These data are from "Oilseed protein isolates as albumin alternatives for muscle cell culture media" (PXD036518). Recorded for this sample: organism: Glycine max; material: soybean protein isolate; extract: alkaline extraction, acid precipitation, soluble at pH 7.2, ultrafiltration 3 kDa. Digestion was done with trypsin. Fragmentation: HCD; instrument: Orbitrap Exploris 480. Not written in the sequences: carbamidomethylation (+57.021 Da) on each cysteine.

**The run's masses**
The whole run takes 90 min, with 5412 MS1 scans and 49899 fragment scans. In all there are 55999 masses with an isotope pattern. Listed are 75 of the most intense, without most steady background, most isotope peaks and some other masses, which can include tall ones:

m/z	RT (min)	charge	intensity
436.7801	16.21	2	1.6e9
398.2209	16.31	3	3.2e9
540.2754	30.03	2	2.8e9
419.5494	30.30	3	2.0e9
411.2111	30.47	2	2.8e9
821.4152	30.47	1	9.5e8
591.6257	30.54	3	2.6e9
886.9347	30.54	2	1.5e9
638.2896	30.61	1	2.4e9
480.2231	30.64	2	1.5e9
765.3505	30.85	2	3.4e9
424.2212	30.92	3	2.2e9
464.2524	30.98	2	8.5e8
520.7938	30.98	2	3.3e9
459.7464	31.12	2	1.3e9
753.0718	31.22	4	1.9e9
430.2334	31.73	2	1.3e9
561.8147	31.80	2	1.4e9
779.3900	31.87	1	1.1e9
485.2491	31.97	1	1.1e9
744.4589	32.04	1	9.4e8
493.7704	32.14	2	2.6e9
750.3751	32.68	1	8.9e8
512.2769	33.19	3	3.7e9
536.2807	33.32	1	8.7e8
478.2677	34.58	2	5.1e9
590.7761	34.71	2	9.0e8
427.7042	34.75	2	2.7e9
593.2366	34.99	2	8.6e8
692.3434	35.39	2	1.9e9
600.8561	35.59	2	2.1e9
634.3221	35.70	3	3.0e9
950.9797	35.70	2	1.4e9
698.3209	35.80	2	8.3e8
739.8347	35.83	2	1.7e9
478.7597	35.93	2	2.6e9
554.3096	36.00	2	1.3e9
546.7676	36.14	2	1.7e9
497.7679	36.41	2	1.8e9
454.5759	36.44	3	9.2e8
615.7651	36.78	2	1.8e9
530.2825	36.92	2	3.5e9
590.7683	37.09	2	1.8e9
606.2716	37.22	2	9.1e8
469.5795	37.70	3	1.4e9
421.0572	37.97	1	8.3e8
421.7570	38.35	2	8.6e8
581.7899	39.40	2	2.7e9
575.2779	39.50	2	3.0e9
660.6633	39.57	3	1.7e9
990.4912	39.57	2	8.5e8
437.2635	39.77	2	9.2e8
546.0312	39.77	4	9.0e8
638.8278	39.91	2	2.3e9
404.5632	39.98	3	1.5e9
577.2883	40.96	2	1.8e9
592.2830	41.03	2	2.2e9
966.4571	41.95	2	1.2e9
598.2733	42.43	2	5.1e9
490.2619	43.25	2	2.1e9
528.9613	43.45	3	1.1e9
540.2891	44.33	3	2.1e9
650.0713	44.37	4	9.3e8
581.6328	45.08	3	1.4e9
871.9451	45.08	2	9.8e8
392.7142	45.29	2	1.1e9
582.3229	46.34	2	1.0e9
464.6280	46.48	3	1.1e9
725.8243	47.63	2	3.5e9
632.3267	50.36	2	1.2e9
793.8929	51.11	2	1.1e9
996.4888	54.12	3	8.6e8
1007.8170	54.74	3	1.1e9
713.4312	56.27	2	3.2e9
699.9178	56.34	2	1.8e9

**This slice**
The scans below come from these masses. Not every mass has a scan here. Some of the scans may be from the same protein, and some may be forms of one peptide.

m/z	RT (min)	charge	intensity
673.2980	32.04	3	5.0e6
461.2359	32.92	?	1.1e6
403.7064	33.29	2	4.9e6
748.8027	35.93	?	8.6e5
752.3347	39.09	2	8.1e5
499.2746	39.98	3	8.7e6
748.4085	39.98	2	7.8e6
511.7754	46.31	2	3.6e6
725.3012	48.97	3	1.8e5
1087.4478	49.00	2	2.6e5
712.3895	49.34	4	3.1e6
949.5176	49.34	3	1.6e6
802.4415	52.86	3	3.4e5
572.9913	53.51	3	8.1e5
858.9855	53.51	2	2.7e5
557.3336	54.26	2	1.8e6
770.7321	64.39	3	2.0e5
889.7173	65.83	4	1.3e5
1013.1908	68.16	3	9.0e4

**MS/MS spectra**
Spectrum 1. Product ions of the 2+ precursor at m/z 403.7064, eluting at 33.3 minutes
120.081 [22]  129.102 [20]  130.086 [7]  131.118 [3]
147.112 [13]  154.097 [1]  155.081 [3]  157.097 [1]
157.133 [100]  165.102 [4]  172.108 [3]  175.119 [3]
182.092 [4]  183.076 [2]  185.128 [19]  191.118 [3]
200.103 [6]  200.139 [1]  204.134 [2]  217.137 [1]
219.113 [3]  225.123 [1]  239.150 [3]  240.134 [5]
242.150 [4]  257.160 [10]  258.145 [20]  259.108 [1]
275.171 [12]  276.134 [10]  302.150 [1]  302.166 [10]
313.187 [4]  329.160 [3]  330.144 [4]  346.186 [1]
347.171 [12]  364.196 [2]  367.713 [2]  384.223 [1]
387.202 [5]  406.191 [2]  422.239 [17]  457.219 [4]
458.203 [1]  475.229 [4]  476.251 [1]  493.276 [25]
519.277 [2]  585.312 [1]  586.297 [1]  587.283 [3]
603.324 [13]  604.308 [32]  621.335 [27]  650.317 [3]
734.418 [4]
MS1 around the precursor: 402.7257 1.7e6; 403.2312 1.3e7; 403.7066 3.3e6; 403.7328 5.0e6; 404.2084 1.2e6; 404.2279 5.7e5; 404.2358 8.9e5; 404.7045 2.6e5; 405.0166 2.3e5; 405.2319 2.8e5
Candidate sequences:
#1 GVMLSDGK (prob. 80%)
Fragment assignments: 129.102 -> a2, 130.086 -> y1-NH3, 147.112 -> y1, 157.097 -> b2, 204.134 -> y2, 406.191 -> y4, 519.277 -> y5, 650.317 -> y6

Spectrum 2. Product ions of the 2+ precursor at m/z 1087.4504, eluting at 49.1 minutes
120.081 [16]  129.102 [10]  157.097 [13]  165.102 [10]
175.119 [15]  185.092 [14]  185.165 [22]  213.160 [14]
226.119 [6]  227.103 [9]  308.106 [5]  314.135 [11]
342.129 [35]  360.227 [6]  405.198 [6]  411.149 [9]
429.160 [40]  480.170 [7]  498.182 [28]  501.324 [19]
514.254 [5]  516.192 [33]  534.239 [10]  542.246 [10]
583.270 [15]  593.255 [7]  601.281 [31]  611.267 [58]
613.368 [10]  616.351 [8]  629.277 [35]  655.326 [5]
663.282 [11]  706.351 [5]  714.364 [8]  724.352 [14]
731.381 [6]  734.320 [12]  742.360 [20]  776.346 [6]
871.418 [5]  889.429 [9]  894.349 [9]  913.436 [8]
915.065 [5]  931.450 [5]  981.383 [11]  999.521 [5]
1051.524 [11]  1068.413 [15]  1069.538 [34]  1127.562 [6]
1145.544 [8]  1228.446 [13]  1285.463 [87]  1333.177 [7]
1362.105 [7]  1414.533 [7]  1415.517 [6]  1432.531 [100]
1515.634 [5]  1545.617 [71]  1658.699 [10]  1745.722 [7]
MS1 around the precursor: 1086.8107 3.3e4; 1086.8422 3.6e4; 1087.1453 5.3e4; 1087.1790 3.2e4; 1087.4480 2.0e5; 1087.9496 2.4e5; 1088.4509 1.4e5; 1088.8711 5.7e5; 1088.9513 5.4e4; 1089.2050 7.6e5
Candidate sequences:
#1 SPEDSIIFGCSSCAEEEEK (prob. 99%)
Fragment assignments: 120.081 -> Imm-F, 129.102 -> y1-H2O, 157.097 -> a2, 185.092 -> b2, 227.103 -> internal-PE, 314.135 -> b3, 342.129 -> internal-PED, 405.198 -> y3, 411.149 -> b4-H2O, 429.160 -> b4, 498.182 -> b5-H2O, 516.192 -> b5, 534.239 -> y4, 542.246 -> internal-PEDSI, 601.281 -> a6, 611.267 -> b6-H2O, 629.277 -> b6, 655.326 -> internal-PEDSII, 663.282 -> y5, 714.364 -> a7, 724.352 -> b7-H2O, 734.320 -> y6, 742.360 -> b7, 871.418 -> b8-H2O, 889.429 -> b8, 894.349 -> y7, 981.383 -> y8, 1068.413 -> y9, 1228.446 -> y10, 1285.463 -> y11, 1414.533 -> y12-H2O, 1415.517 -> y12-NH3, 1432.531 -> y12, 1545.617 -> y13, 1658.699 -> y14, 1745.722 -> y15

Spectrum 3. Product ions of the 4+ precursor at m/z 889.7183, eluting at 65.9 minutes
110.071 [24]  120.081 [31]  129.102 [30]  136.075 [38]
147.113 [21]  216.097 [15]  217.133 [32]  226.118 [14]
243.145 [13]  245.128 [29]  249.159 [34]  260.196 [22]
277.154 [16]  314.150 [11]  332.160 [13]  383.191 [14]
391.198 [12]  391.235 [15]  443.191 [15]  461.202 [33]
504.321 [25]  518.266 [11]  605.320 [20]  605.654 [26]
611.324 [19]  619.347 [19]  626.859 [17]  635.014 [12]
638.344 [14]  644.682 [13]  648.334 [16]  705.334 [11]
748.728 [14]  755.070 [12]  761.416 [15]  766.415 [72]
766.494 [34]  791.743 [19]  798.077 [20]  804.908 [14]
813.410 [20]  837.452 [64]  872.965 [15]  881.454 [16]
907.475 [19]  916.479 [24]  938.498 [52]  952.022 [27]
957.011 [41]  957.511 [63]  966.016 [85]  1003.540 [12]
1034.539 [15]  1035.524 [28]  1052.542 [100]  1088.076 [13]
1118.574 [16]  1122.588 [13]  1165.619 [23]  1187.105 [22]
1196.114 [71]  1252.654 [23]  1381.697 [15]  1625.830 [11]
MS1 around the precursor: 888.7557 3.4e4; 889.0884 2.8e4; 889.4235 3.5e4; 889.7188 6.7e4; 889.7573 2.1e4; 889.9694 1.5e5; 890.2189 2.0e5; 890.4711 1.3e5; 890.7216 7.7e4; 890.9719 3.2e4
Candidate sequences:
#1 YLNKELELDKFITHSVPFSEINTAFDLMLK (prob. 99%)
Fragment assignments: 110.071 -> Imm-H, 120.081 -> Imm-F, 129.102 -> y1-H2O, 136.075 -> Imm-Y, 147.113 -> y1, 216.097 -> internal-NT, 217.133 -> internal-PF-CO, 243.145 -> internal-NK, 245.128 -> internal-PF, 249.159 -> a2, 260.196 -> y2, 277.154 -> b2, 314.150 -> internal-PFS-H2O, 332.160 -> internal-PFS, 391.198 -> b3, 391.235 -> y3, 461.202 -> internal-PFSE, 504.321 -> y4, 518.266 -> y9-NH3++, 611.324 -> b15+++, 619.347 -> y5, 648.334 -> b5, 761.416 -> b6, 766.415 -> y6, 804.908 -> y14-NH3++, 813.410 -> y14++, 837.452 -> y7, 872.965 -> b14++, 907.475 -> b15-H2O++, 916.479 -> b15++, 938.498 -> y8, 957.011 -> b16-H2O++, 957.511 -> b16-H2O++ isotope, 966.016 -> b16++, 1003.540 -> b8, 1034.539 -> y9-H2O, 1035.524 -> y9-NH3, 1052.542 -> y9, 1088.076 -> b18++, 1118.574 -> b9, 1122.588 -> b19-H2O++, 1165.619 -> y10, 1187.105 -> b20-H2O++, 1196.114 -> b20++, 1252.654 -> b21++, 1381.697 -> y12, 1625.830 -> y14

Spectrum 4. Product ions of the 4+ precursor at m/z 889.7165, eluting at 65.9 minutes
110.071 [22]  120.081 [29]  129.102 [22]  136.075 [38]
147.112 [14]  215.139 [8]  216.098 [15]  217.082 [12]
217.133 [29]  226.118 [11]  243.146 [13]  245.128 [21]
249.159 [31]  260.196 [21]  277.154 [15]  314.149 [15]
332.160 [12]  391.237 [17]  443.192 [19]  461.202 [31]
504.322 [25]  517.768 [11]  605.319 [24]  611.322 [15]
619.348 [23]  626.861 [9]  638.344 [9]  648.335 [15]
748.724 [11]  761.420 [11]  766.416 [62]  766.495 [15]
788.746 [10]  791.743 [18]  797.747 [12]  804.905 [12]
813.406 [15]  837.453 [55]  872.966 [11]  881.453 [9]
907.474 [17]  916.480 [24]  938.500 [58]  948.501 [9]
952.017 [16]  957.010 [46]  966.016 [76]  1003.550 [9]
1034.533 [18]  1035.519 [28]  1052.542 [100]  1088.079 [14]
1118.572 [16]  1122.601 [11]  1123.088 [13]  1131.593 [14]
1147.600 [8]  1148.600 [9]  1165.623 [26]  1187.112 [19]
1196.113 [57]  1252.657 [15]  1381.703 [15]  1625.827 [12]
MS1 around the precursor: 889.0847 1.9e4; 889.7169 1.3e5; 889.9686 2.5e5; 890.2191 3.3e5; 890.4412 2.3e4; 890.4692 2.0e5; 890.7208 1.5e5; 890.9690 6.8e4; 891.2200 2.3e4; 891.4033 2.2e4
Same precursor as scan 3 and at about the same time. Recurring here: scan 3's y5, y6, y7, y8, y9, y10, y12 and y14.
Candidate sequences:
#1 YLNKELELDKFITHSVPFSEINTAFDLMLK (prob. 99%)
Fragment assignments: 110.071 -> Imm-H, 120.081 -> Imm-F, 129.102 -> y1-H2O, 136.075 -> Imm-Y, 147.112 -> y1, 215.139 -> internal-IT, 216.098 -> internal-NT, 217.082 -> internal-SE, 217.133 -> internal-PF-CO, 243.146 -> internal-NK, 245.128 -> internal-PF, 249.159 -> a2, 260.196 -> y2, 277.154 -> b2, 314.149 -> internal-PFS-H2O, 332.160 -> internal-PFS, 391.237 -> y3, 461.202 -> internal-PFSE, 504.322 -> y4, 517.768 -> y9-H2O++, 611.322 -> b15+++, 619.348 -> y5, 648.335 -> b5, 761.420 -> b6, 766.416 -> y6, 797.747 -> b20+++, 804.905 -> y14-NH3++, 837.453 -> y7, 872.966 -> b14++, 907.474 -> b15-H2O++, 916.480 -> b15++, 938.500 -> y8, 957.010 -> b16-H2O++, 966.016 -> b16++, 1003.550 -> b8, 1034.533 -> y9-H2O, 1035.519 -> y9-NH3, 1052.542 -> y9, 1088.079 -> b18++, 1118.572 -> b9, 1123.088 -> b19-NH3++, 1131.593 -> b19++, 1148.600 -> y10-NH3, 1165.623 -> y10, 1187.112 -> b20-H2O++, 1196.113 -> b20++, 1252.657 -> b21++, 1381.703 -> y12, 1625.827 -> y14

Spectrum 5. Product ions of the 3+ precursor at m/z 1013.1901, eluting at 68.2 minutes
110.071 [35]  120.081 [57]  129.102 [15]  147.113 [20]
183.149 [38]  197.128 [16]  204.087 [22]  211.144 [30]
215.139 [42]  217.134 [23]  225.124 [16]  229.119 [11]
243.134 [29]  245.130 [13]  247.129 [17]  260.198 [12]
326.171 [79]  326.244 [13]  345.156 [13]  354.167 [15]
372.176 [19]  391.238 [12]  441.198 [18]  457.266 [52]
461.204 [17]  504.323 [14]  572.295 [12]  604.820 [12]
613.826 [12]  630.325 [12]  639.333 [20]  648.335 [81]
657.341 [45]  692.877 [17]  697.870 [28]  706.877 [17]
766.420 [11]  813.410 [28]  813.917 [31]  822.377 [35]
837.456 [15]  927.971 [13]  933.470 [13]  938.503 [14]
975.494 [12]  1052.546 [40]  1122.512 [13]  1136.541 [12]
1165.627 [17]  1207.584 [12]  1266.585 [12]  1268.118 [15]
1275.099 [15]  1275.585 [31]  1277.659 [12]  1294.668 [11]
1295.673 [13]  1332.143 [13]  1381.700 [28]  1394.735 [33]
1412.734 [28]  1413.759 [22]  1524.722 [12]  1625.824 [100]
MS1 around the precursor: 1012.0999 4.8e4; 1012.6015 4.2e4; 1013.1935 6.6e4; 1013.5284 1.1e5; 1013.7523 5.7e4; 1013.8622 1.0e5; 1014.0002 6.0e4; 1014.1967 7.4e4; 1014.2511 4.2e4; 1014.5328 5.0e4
Relative to scan 4, the neutral mass is about 518.29 Da lighter. Shared peaks include scan 4's y4, y6, y7, y8, y9, y10, y12 and y14. Moved by the same mass, divided by the ion's charge: scan 4's b6 to 243.134 (b2 here), b14++ to 613.826 (b10++ here), b15++ to 657.341 (b11++ here), b16++ to 706.877 (b12++ here).
Candidate sequences:
#1 ELELDKFITHSVPFSEINTAFDLMLK (prob. 99%)
Fragment assignments: 110.071 -> Imm-H, 120.081 -> Imm-F, 129.102 -> y1-H2O, 147.113 -> y1, 197.128 -> internal-VP, 215.139 -> a2, 217.134 -> internal-PF-CO, 225.124 -> b2-H2O, 229.119 -> internal-LD, 243.134 -> b2, 245.130 -> internal-PF, 260.198 -> y2, 354.167 -> b3-H2O, 372.176 -> b3, 391.238 -> y3, 461.204 -> internal-PFSE, 504.323 -> y4, 604.820 -> b10-H2O++, 613.826 -> b10++, 639.333 -> y11-NH3++, 648.335 -> b11-H2O++, 657.341 -> b11++, 697.870 -> b12-H2O++, 706.877 -> b12++, 766.420 -> y6, 813.410 -> y14++, 813.917 -> y14++ isotope, 837.456 -> y7, 927.971 -> b16-H2O++, 938.503 -> y8, 1052.546 -> y9, 1165.627 -> y10, 1277.659 -> y11-NH3, 1294.668 -> y11, 1295.673 -> b11-H2O, 1381.700 -> y12, 1394.735 -> b12-H2O, 1412.734 -> b12, 1625.824 -> y14

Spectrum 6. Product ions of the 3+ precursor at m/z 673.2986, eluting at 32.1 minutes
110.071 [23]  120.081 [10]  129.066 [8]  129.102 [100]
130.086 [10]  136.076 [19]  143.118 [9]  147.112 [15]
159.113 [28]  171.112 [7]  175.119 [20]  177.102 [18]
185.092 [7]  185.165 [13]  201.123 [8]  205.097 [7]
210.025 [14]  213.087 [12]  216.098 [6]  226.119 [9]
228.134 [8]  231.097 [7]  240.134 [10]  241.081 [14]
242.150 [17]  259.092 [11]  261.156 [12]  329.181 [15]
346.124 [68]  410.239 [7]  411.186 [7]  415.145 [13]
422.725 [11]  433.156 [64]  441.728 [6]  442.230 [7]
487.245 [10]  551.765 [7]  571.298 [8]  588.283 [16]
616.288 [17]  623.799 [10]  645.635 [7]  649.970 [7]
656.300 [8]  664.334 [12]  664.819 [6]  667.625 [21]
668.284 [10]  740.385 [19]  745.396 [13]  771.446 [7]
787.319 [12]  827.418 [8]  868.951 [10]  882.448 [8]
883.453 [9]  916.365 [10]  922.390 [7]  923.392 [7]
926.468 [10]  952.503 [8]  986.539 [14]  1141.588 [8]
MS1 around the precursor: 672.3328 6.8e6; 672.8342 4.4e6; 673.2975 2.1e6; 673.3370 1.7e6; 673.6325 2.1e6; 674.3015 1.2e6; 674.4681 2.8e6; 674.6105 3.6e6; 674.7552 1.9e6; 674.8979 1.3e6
Candidate sequences:
#1 RQEEEDEEEPTRWER (prob. 90%)
Fragment assignments: 175.119 -> y1, 422.725 -> y6++, 487.245 -> y7++, 551.765 -> y8++, 616.288 -> y9++, 667.625 -> precursor-NH3+++, 787.319 -> b6, 827.418 -> y6-NH3, 916.365 -> b7, 922.390 -> b14++

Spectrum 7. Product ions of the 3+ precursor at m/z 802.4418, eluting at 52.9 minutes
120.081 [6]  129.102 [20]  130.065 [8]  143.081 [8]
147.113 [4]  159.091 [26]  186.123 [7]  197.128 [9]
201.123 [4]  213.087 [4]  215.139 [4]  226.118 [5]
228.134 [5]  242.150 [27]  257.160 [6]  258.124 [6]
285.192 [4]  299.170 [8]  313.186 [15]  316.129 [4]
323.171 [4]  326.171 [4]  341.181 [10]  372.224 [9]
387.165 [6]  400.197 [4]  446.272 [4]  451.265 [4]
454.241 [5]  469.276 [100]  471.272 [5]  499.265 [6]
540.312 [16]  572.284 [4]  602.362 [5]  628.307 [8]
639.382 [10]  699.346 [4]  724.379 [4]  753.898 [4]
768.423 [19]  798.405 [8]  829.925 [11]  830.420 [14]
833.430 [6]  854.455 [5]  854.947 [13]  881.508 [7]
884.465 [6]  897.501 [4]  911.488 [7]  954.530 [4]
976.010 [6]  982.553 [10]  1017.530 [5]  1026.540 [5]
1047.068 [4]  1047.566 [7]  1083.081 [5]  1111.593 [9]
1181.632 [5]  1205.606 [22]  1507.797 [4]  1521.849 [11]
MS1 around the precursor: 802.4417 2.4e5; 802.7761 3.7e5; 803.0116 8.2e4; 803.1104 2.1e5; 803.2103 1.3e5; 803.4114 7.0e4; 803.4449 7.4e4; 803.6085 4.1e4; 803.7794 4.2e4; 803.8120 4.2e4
Candidate sequences:
#1 AAVAWEAGKPLSIETIEVAPPQK (prob. 99%)
Fragment assignments: 129.102 -> y1-H2O, 143.081 -> b2, 147.113 -> y1, 159.091 -> Imm-W, 186.123 -> internal-GK, 197.128 -> internal-TI-H2O, 201.123 -> internal-LS, 215.139 -> internal-TI, 226.118 -> internal-PQ, 242.150 -> b3, 257.160 -> y2-H2O, 258.124 -> internal-AW, 285.192 -> a4, 313.186 -> b4, 316.129 -> internal-WE, 323.171 -> internal-PPQ, 372.224 -> y3, 387.165 -> internal-AWE, 451.265 -> y4-H2O, 469.276 -> y4, 471.272 -> a5, 499.265 -> b5, 540.312 -> y5, 628.307 -> b6, 639.382 -> y6, 699.346 -> b7, 753.898 -> b15-H2O++, 768.423 -> y7, 881.508 -> y8, 884.465 -> b9, 982.553 -> y9, 1047.068 -> y19++, 1047.566 -> y19++ isotope, 1111.593 -> y10, 1181.632 -> b12, 1521.849 -> y14

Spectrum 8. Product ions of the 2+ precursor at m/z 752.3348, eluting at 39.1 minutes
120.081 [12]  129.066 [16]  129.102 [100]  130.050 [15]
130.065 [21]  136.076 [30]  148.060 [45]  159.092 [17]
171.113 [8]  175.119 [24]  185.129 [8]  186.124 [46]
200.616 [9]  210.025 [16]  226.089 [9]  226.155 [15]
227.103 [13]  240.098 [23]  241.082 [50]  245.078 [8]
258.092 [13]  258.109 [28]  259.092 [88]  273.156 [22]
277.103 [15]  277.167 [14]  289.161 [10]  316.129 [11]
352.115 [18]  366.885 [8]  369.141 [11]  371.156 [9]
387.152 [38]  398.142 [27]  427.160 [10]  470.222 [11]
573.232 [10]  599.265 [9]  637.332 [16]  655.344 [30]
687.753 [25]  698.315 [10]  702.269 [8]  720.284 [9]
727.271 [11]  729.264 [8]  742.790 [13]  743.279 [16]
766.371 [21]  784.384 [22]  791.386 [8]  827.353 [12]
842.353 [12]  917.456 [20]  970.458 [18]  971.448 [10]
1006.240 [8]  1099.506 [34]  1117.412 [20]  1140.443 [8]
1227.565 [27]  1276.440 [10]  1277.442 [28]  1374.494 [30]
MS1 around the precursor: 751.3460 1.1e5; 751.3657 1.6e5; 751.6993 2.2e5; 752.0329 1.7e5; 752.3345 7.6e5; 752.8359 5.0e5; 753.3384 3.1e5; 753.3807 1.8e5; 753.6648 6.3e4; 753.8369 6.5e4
Candidate sequences:
#1 GKSPEGVEWEQEE (prob. 99%)
Fragment assignments: 130.050 -> y1-H2O, 148.060 -> y1, 159.092 -> Imm-W, 186.124 -> b2, 259.092 -> y2-H2O, 273.156 -> b3, 277.103 -> y2, 371.156 -> internal-SPEG, 387.152 -> y3-H2O, 573.232 -> internal-EWEQ, 637.332 -> b7-H2O, 655.344 -> b7, 698.315 -> internal-PEGVEW, 702.269 -> y5-H2O, 720.284 -> y5, 766.371 -> b8-H2O, 784.384 -> b8, 970.458 -> b9, 1099.506 -> b10, 1227.565 -> b11

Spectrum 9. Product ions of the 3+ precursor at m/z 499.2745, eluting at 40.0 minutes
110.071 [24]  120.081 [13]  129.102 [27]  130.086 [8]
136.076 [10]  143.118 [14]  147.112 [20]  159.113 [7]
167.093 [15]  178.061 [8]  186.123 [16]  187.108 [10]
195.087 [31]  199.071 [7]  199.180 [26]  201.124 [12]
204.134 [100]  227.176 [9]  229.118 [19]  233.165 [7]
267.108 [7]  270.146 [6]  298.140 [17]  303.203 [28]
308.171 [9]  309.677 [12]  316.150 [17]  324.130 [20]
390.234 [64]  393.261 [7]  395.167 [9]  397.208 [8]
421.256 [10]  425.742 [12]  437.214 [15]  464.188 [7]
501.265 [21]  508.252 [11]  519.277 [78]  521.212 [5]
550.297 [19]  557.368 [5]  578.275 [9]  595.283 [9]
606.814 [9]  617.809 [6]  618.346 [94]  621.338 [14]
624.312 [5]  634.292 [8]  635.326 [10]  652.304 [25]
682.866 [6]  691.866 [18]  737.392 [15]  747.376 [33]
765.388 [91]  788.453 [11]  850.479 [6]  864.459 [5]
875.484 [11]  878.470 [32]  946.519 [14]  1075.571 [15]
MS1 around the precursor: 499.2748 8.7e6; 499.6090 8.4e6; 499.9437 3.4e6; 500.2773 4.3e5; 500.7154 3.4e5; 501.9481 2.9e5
Candidate sequences:
#1 ILGHEASGIVESVGK (prob. 99%)
Fragment assignments: 110.071 -> Imm-H, 129.102 -> y1-H2O, 130.086 -> y1-NH3, 147.112 -> y1, 167.093 -> internal-GH-CO, 186.123 -> y2-H2O, 187.108 -> y2-NH3, 195.087 -> internal-GH, 199.180 -> a2, 201.124 -> internal-VE-CO, 204.134 -> y2, 227.176 -> b2, 229.118 -> internal-VE, 267.108 -> internal-HE, 298.140 -> internal-VES-H2O, 303.203 -> y3, 308.171 -> internal-LGH, 309.677 -> y6++, 316.150 -> internal-VES, 324.130 -> internal-GHE, 390.234 -> y4, 393.261 -> a4, 395.167 -> internal-GHEA, 421.256 -> b4, 437.214 -> internal-LGHE, 501.265 -> y5-H2O, 519.277 -> y5, 550.297 -> b5, 606.814 -> y12++, 618.346 -> y6, 621.338 -> b6, 635.326 -> y13++, 682.866 -> y14-H2O++, 691.866 -> y14++, 737.392 -> a8, 747.376 -> b8-H2O, 765.388 -> b8, 788.453 -> y8, 850.479 -> a9, 875.484 -> y9, 878.470 -> b9, 946.519 -> y10, 1075.571 -> y11

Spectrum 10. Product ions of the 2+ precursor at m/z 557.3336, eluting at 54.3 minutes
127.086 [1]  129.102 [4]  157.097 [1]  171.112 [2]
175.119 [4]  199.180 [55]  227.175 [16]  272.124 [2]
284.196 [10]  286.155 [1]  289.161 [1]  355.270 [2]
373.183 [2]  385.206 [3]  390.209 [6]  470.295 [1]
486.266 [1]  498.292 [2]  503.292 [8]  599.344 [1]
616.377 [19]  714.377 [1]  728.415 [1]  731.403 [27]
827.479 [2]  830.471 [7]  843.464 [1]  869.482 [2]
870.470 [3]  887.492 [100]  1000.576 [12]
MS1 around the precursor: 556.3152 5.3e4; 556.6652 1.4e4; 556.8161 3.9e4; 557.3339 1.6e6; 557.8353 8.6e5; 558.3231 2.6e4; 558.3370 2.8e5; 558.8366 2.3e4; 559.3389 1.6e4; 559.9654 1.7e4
Candidate sequences:
#1 IIGVDLLTNR (prob. 99%)
Fragment assignments: 129.102 -> internal-GV-CO, 157.097 -> internal-GV, 171.112 -> internal-IG, 175.119 -> y1, 199.180 -> a2, 227.175 -> b2, 272.124 -> internal-GVD, 284.196 -> b3, 289.161 -> y2, 373.183 -> y3-NH3, 385.206 -> internal-IGVD, 390.209 -> y3, 470.295 -> a5, 486.266 -> y4-NH3, 498.292 -> b5, 503.292 -> y4, 599.344 -> y5-NH3, 616.377 -> y5, 714.377 -> y6-NH3, 731.403 -> y6, 830.471 -> y7, 869.482 -> y8-H2O, 870.470 -> y8-NH3, 887.492 -> y8, 1000.576 -> y9

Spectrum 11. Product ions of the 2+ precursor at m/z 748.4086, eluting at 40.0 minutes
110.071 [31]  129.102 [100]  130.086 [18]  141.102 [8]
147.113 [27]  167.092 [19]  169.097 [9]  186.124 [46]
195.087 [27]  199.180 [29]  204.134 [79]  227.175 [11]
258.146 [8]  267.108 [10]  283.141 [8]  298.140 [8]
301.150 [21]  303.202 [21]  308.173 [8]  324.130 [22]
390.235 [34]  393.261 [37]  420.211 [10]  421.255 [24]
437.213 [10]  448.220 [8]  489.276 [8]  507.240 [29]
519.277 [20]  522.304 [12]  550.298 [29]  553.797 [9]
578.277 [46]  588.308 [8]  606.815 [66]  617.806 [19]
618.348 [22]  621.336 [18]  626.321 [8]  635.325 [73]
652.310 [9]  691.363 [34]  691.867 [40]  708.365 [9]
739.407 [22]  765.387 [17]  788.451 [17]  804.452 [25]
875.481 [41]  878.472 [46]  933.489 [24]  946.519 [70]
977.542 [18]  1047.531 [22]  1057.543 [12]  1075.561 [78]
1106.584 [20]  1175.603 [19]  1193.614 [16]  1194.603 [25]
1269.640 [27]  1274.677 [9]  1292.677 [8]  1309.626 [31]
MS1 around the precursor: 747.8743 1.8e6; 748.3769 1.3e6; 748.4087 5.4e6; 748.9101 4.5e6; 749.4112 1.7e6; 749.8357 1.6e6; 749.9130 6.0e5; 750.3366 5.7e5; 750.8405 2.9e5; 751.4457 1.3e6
Same neutral mass as scan 9, at another charge and at about the same time. The peaks in common include scan 9's y6, y8, y9, y10, y11, y12++, y13++ and y14++.
Candidate sequences:
#1 ILGHEASGIVESVGK (prob. 99%)
Fragment assignments: 110.071 -> Imm-H, 129.102 -> y1-H2O, 130.086 -> y1-NH3, 147.113 -> y1, 167.092 -> internal-GH-CO, 186.124 -> y2-H2O, 195.087 -> internal-GH, 199.180 -> a2, 204.134 -> y2, 227.175 -> b2, 258.146 -> internal-SGI, 267.108 -> internal-HE, 303.202 -> y3, 308.173 -> internal-LGH, 324.130 -> internal-GHE, 390.235 -> y4, 393.261 -> a4, 421.255 -> b4, 437.213 -> internal-LGHE, 489.276 -> b10++, 519.277 -> y5, 522.304 -> a5, 550.298 -> b5, 553.797 -> b11++, 588.308 -> b12-H2O++, 606.815 -> y12++, 618.348 -> y6, 621.336 -> b6, 626.321 -> y13-H2O++, 635.325 -> y13++, 691.867 -> y14++, 708.365 -> b7, 739.407 -> precursor-H2O++, 765.387 -> b8, 788.451 -> y8, 875.481 -> y9, 878.472 -> b9, 946.519 -> y10, 977.542 -> b10, 1057.543 -> y11-H2O, 1075.561 -> y11, 1106.584 -> b11, 1175.603 -> b12-H2O, 1193.614 -> b12, 1194.603 -> y12-H2O, 1269.640 -> y13, 1274.677 -> b13-H2O, 1292.677 -> b13

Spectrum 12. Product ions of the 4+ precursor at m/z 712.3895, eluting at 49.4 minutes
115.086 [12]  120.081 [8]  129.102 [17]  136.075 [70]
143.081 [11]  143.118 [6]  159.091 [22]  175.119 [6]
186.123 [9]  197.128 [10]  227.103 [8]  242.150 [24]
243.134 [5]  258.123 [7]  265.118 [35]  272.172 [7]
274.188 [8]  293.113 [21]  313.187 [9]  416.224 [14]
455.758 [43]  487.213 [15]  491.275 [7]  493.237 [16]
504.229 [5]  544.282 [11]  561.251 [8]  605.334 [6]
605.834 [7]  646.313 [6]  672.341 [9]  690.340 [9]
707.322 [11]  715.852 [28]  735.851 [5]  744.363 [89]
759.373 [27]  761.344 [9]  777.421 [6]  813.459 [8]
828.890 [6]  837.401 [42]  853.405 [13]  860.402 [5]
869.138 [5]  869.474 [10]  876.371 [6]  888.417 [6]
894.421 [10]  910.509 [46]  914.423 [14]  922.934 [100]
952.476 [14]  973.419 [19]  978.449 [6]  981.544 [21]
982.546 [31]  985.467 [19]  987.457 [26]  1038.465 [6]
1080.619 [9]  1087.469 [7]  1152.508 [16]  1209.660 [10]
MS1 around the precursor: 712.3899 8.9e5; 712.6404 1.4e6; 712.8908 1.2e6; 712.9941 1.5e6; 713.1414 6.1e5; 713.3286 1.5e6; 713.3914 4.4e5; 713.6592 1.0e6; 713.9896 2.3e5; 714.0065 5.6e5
Against scan 7, the neutral mass is about 441.23 Da heavier. Recurring here: that scan's b2, b3 and b4. Moved by the same mass: scan 7's y3 to 813.459 (y7 here), y4 to 910.509 (y8 here), y5 to 981.544 (y9 here), y6 to 1080.619 (y10 here), y7 to 1209.660 (y11 here).
Candidate sequences:
#1 AAVAWEAGKPLSIETIEVAPPQKGEVR (prob. 90%)
Fragment assignments: 115.086 -> a2, 143.081 -> b2, 159.091 -> Imm-W, 175.119 -> y1, 242.150 -> b3, 274.188 -> y2, 313.187 -> b4, 455.758 -> y8++, 491.275 -> y9++, 605.334 -> y11++, 605.834 -> y11++ isotope, 813.459 -> y7, 869.138 -> y24+++, 869.474 -> y24+++ isotope, 910.509 -> y8, 981.544 -> y9, 1080.619 -> y10, 1209.660 -> y11

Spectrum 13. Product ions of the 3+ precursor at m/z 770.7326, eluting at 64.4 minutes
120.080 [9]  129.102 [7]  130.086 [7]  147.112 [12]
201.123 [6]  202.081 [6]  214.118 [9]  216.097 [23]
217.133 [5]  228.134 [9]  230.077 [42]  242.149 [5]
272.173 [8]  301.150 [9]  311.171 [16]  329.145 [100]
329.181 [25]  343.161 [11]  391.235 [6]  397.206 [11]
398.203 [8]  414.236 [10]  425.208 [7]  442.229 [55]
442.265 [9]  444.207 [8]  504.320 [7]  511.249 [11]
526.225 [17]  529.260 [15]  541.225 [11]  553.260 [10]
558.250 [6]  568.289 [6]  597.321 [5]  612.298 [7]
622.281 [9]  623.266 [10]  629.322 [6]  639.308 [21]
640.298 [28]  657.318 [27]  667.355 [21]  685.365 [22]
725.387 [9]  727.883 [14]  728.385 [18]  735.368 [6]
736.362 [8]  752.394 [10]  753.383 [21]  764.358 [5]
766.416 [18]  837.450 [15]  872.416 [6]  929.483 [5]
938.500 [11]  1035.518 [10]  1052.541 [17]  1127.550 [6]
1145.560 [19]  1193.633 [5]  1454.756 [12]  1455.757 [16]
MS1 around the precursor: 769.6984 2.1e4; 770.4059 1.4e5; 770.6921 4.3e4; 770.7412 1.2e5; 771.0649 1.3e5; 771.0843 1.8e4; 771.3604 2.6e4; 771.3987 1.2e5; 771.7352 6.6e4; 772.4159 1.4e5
Compared with scan 5, this peptide measures about 727.37 Da lighter. The peaks in common include that scan's y1, y3, y4, y6, y7, y8 and y9. Shifted by that mass: scan 5's b12 to 685.365 (b6 here).
Candidate sequences:
#1 FITHSVPFSEINTAFDLMLK (prob. 99%)
Fragment assignments: 120.080 -> Imm-F, 129.102 -> y1-H2O, 130.086 -> y1-NH3, 147.112 -> y1, 311.171 -> internal-INT-H2O, 329.181 -> internal-INT, 391.235 -> y3, 444.207 -> internal-SEIN, 504.320 -> y4, 568.289 -> b5-H2O, 667.355 -> b6-H2O, 685.365 -> b6, 766.416 -> y6, 837.450 -> y7, 929.483 -> b8, 938.500 -> y8, 1035.518 -> y9-NH3, 1052.541 -> y9, 1127.550 -> b10-H2O, 1145.560 -> b10

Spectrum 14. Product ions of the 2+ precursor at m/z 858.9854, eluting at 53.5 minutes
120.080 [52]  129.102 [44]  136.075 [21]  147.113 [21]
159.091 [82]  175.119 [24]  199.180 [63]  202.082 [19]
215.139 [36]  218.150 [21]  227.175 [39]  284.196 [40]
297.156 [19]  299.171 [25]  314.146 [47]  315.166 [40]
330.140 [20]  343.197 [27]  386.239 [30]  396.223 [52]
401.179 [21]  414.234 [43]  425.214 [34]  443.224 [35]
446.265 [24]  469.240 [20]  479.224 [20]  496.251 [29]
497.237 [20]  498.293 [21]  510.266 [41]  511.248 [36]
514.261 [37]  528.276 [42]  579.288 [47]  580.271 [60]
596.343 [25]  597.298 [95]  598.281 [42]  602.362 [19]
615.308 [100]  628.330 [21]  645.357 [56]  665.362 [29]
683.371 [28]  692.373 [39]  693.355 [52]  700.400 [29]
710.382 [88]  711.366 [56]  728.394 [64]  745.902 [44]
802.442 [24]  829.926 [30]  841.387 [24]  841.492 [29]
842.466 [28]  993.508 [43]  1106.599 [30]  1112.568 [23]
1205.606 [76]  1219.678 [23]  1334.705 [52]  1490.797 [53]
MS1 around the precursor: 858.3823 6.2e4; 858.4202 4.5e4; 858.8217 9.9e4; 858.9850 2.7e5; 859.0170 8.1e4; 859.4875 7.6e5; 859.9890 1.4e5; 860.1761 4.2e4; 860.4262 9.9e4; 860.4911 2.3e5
Against scan 10, this peptide measures about 603.30 Da heavier. The peaks in common include that scan's b2, b3 and b5. Moved by the same mass: that scan's y3 to 993.508 (y8 here), y4 to 1106.599 (y9 here), y5 to 1219.678 (y10 here), y6 to 1334.705 (y11 here), y8 to 1490.797 (y13 here).
Candidate sequences:
#1 IIGVDLLTNRFEQAK (prob. 99%)
Fragment assignments: 120.080 -> Imm-F, 129.102 -> y1-H2O, 147.113 -> y1, 199.180 -> a2, 218.150 -> y2, 227.175 -> b2, 284.196 -> b3, 498.293 -> b5, 745.902 -> y13++, 802.442 -> y14++, 993.508 -> y8, 1106.599 -> y9, 1219.678 -> y10, 1334.705 -> y11, 1490.797 -> y13

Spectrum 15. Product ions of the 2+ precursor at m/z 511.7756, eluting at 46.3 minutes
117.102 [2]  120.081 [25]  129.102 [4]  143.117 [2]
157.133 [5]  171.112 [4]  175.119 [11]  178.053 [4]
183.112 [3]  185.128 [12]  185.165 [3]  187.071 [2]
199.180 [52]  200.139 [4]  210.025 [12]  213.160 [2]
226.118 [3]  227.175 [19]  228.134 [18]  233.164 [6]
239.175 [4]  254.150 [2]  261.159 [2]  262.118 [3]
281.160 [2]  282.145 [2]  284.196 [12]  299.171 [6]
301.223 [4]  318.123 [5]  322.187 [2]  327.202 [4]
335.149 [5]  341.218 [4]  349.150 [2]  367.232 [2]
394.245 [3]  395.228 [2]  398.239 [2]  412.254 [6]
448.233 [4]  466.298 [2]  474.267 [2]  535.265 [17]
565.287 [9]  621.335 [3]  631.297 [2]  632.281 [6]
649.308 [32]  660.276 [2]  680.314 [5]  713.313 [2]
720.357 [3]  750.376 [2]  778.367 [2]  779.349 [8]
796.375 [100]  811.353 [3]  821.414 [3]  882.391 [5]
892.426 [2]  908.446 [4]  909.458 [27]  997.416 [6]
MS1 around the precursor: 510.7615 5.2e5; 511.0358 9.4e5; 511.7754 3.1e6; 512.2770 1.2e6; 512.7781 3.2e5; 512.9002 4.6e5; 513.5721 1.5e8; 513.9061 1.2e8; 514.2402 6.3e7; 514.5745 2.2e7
Candidate sequences:
#1 ILFNSLCR (prob. 99%)
Fragment assignments: 120.081 -> Imm-F, 175.119 -> y1, 199.180 -> a2, 227.175 -> b2, 233.164 -> internal-LF-CO, 261.159 -> internal-LF, 262.118 -> internal-FN, 318.123 -> y2-NH3, 335.149 -> y2, 349.150 -> internal-FNS, 448.233 -> y3, 535.265 -> y4, 631.297 -> y5-H2O, 632.281 -> y5-NH3, 649.308 -> y5, 778.367 -> y6-H2O, 779.349 -> y6-NH3, 796.375 -> y6, 892.426 -> y7-NH3, 909.458 -> y7

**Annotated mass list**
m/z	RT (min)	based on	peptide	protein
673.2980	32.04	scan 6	RQEEEDEEEPTRWER	Cupin type-1 domain-containing protein (K7K4G2)
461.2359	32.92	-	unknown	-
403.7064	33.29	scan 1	GVMLSDGK (uncertain)	alcohol dehydrogenase (A0A0R4J4U4), if the peptide is right
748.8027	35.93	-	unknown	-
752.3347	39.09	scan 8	GKSPEGVEWEQEE	Cupin type-1 domain-containing protein (K7K4G2)
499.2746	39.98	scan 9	ILGHEASGIVESVGK	alcohol dehydrogenase (A0A0R4J4U4)
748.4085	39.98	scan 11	ILGHEASGIVESVGK	alcohol dehydrogenase (A0A0R4J4U4)
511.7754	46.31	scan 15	ILFNSLCR	alcohol dehydrogenase (A0A0R4J4U4)
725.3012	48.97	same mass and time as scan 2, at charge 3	SPEDSIIFGCSSCAEEEEK	Cupin type-1 domain-containing protein (K7K4G2)
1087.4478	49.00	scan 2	SPEDSIIFGCSSCAEEEEK	Cupin type-1 domain-containing protein (K7K4G2)
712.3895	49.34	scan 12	AAVAWEAGKPLSIETIEVAPPQKGEVR	alcohol dehydrogenase (A0A0R4J4U4)
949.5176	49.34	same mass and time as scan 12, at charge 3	AAVAWEAGKPLSIETIEVAPPQKGEVR	alcohol dehydrogenase (A0A0R4J4U4)
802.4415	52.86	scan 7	AAVAWEAGKPLSIETIEVAPPQK	alcohol dehydrogenase (A0A0R4J4U4)
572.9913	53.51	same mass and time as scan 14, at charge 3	IIGVDLLTNRFEQAK	alcohol dehydrogenase (A0A0R4J4U4)
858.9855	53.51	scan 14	IIGVDLLTNRFEQAK	alcohol dehydrogenase (A0A0R4J4U4)
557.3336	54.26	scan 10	IIGVDLLTNR	alcohol dehydrogenase (A0A0R4J4U4)
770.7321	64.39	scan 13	FITHSVPFSEINTAFDLMLK	alcohol dehydrogenase (A0A0R4J4U4)
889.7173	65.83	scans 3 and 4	YLNKELELDKFITHSVPFSEINTAFDLMLK	alcohol dehydrogenase (A0A0R4J4U4)
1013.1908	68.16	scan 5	ELELDKFITHSVPFSEINTAFDLMLK	alcohol dehydrogenase (A0A0R4J4U4)

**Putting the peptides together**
- Scans 2, 6 and 8: 3 peptides of Cupin type-1 domain-containing protein (LOC100780895, K7K4G2). These scans cover residues 399-417, 549-563 and 570-582 of its 614 residues.
- Scans 3, 4, 5, 7, 9, 10, 11, 12, 13, 14 and 15: 9 peptides of alcohol dehydrogenase (LOC100775490, A0A0R4J4U4). These scans cover residues 12-38, 41-48, 66-80, 222-236 and 338-367 of its 379 residues. Scan 1 may belong here too.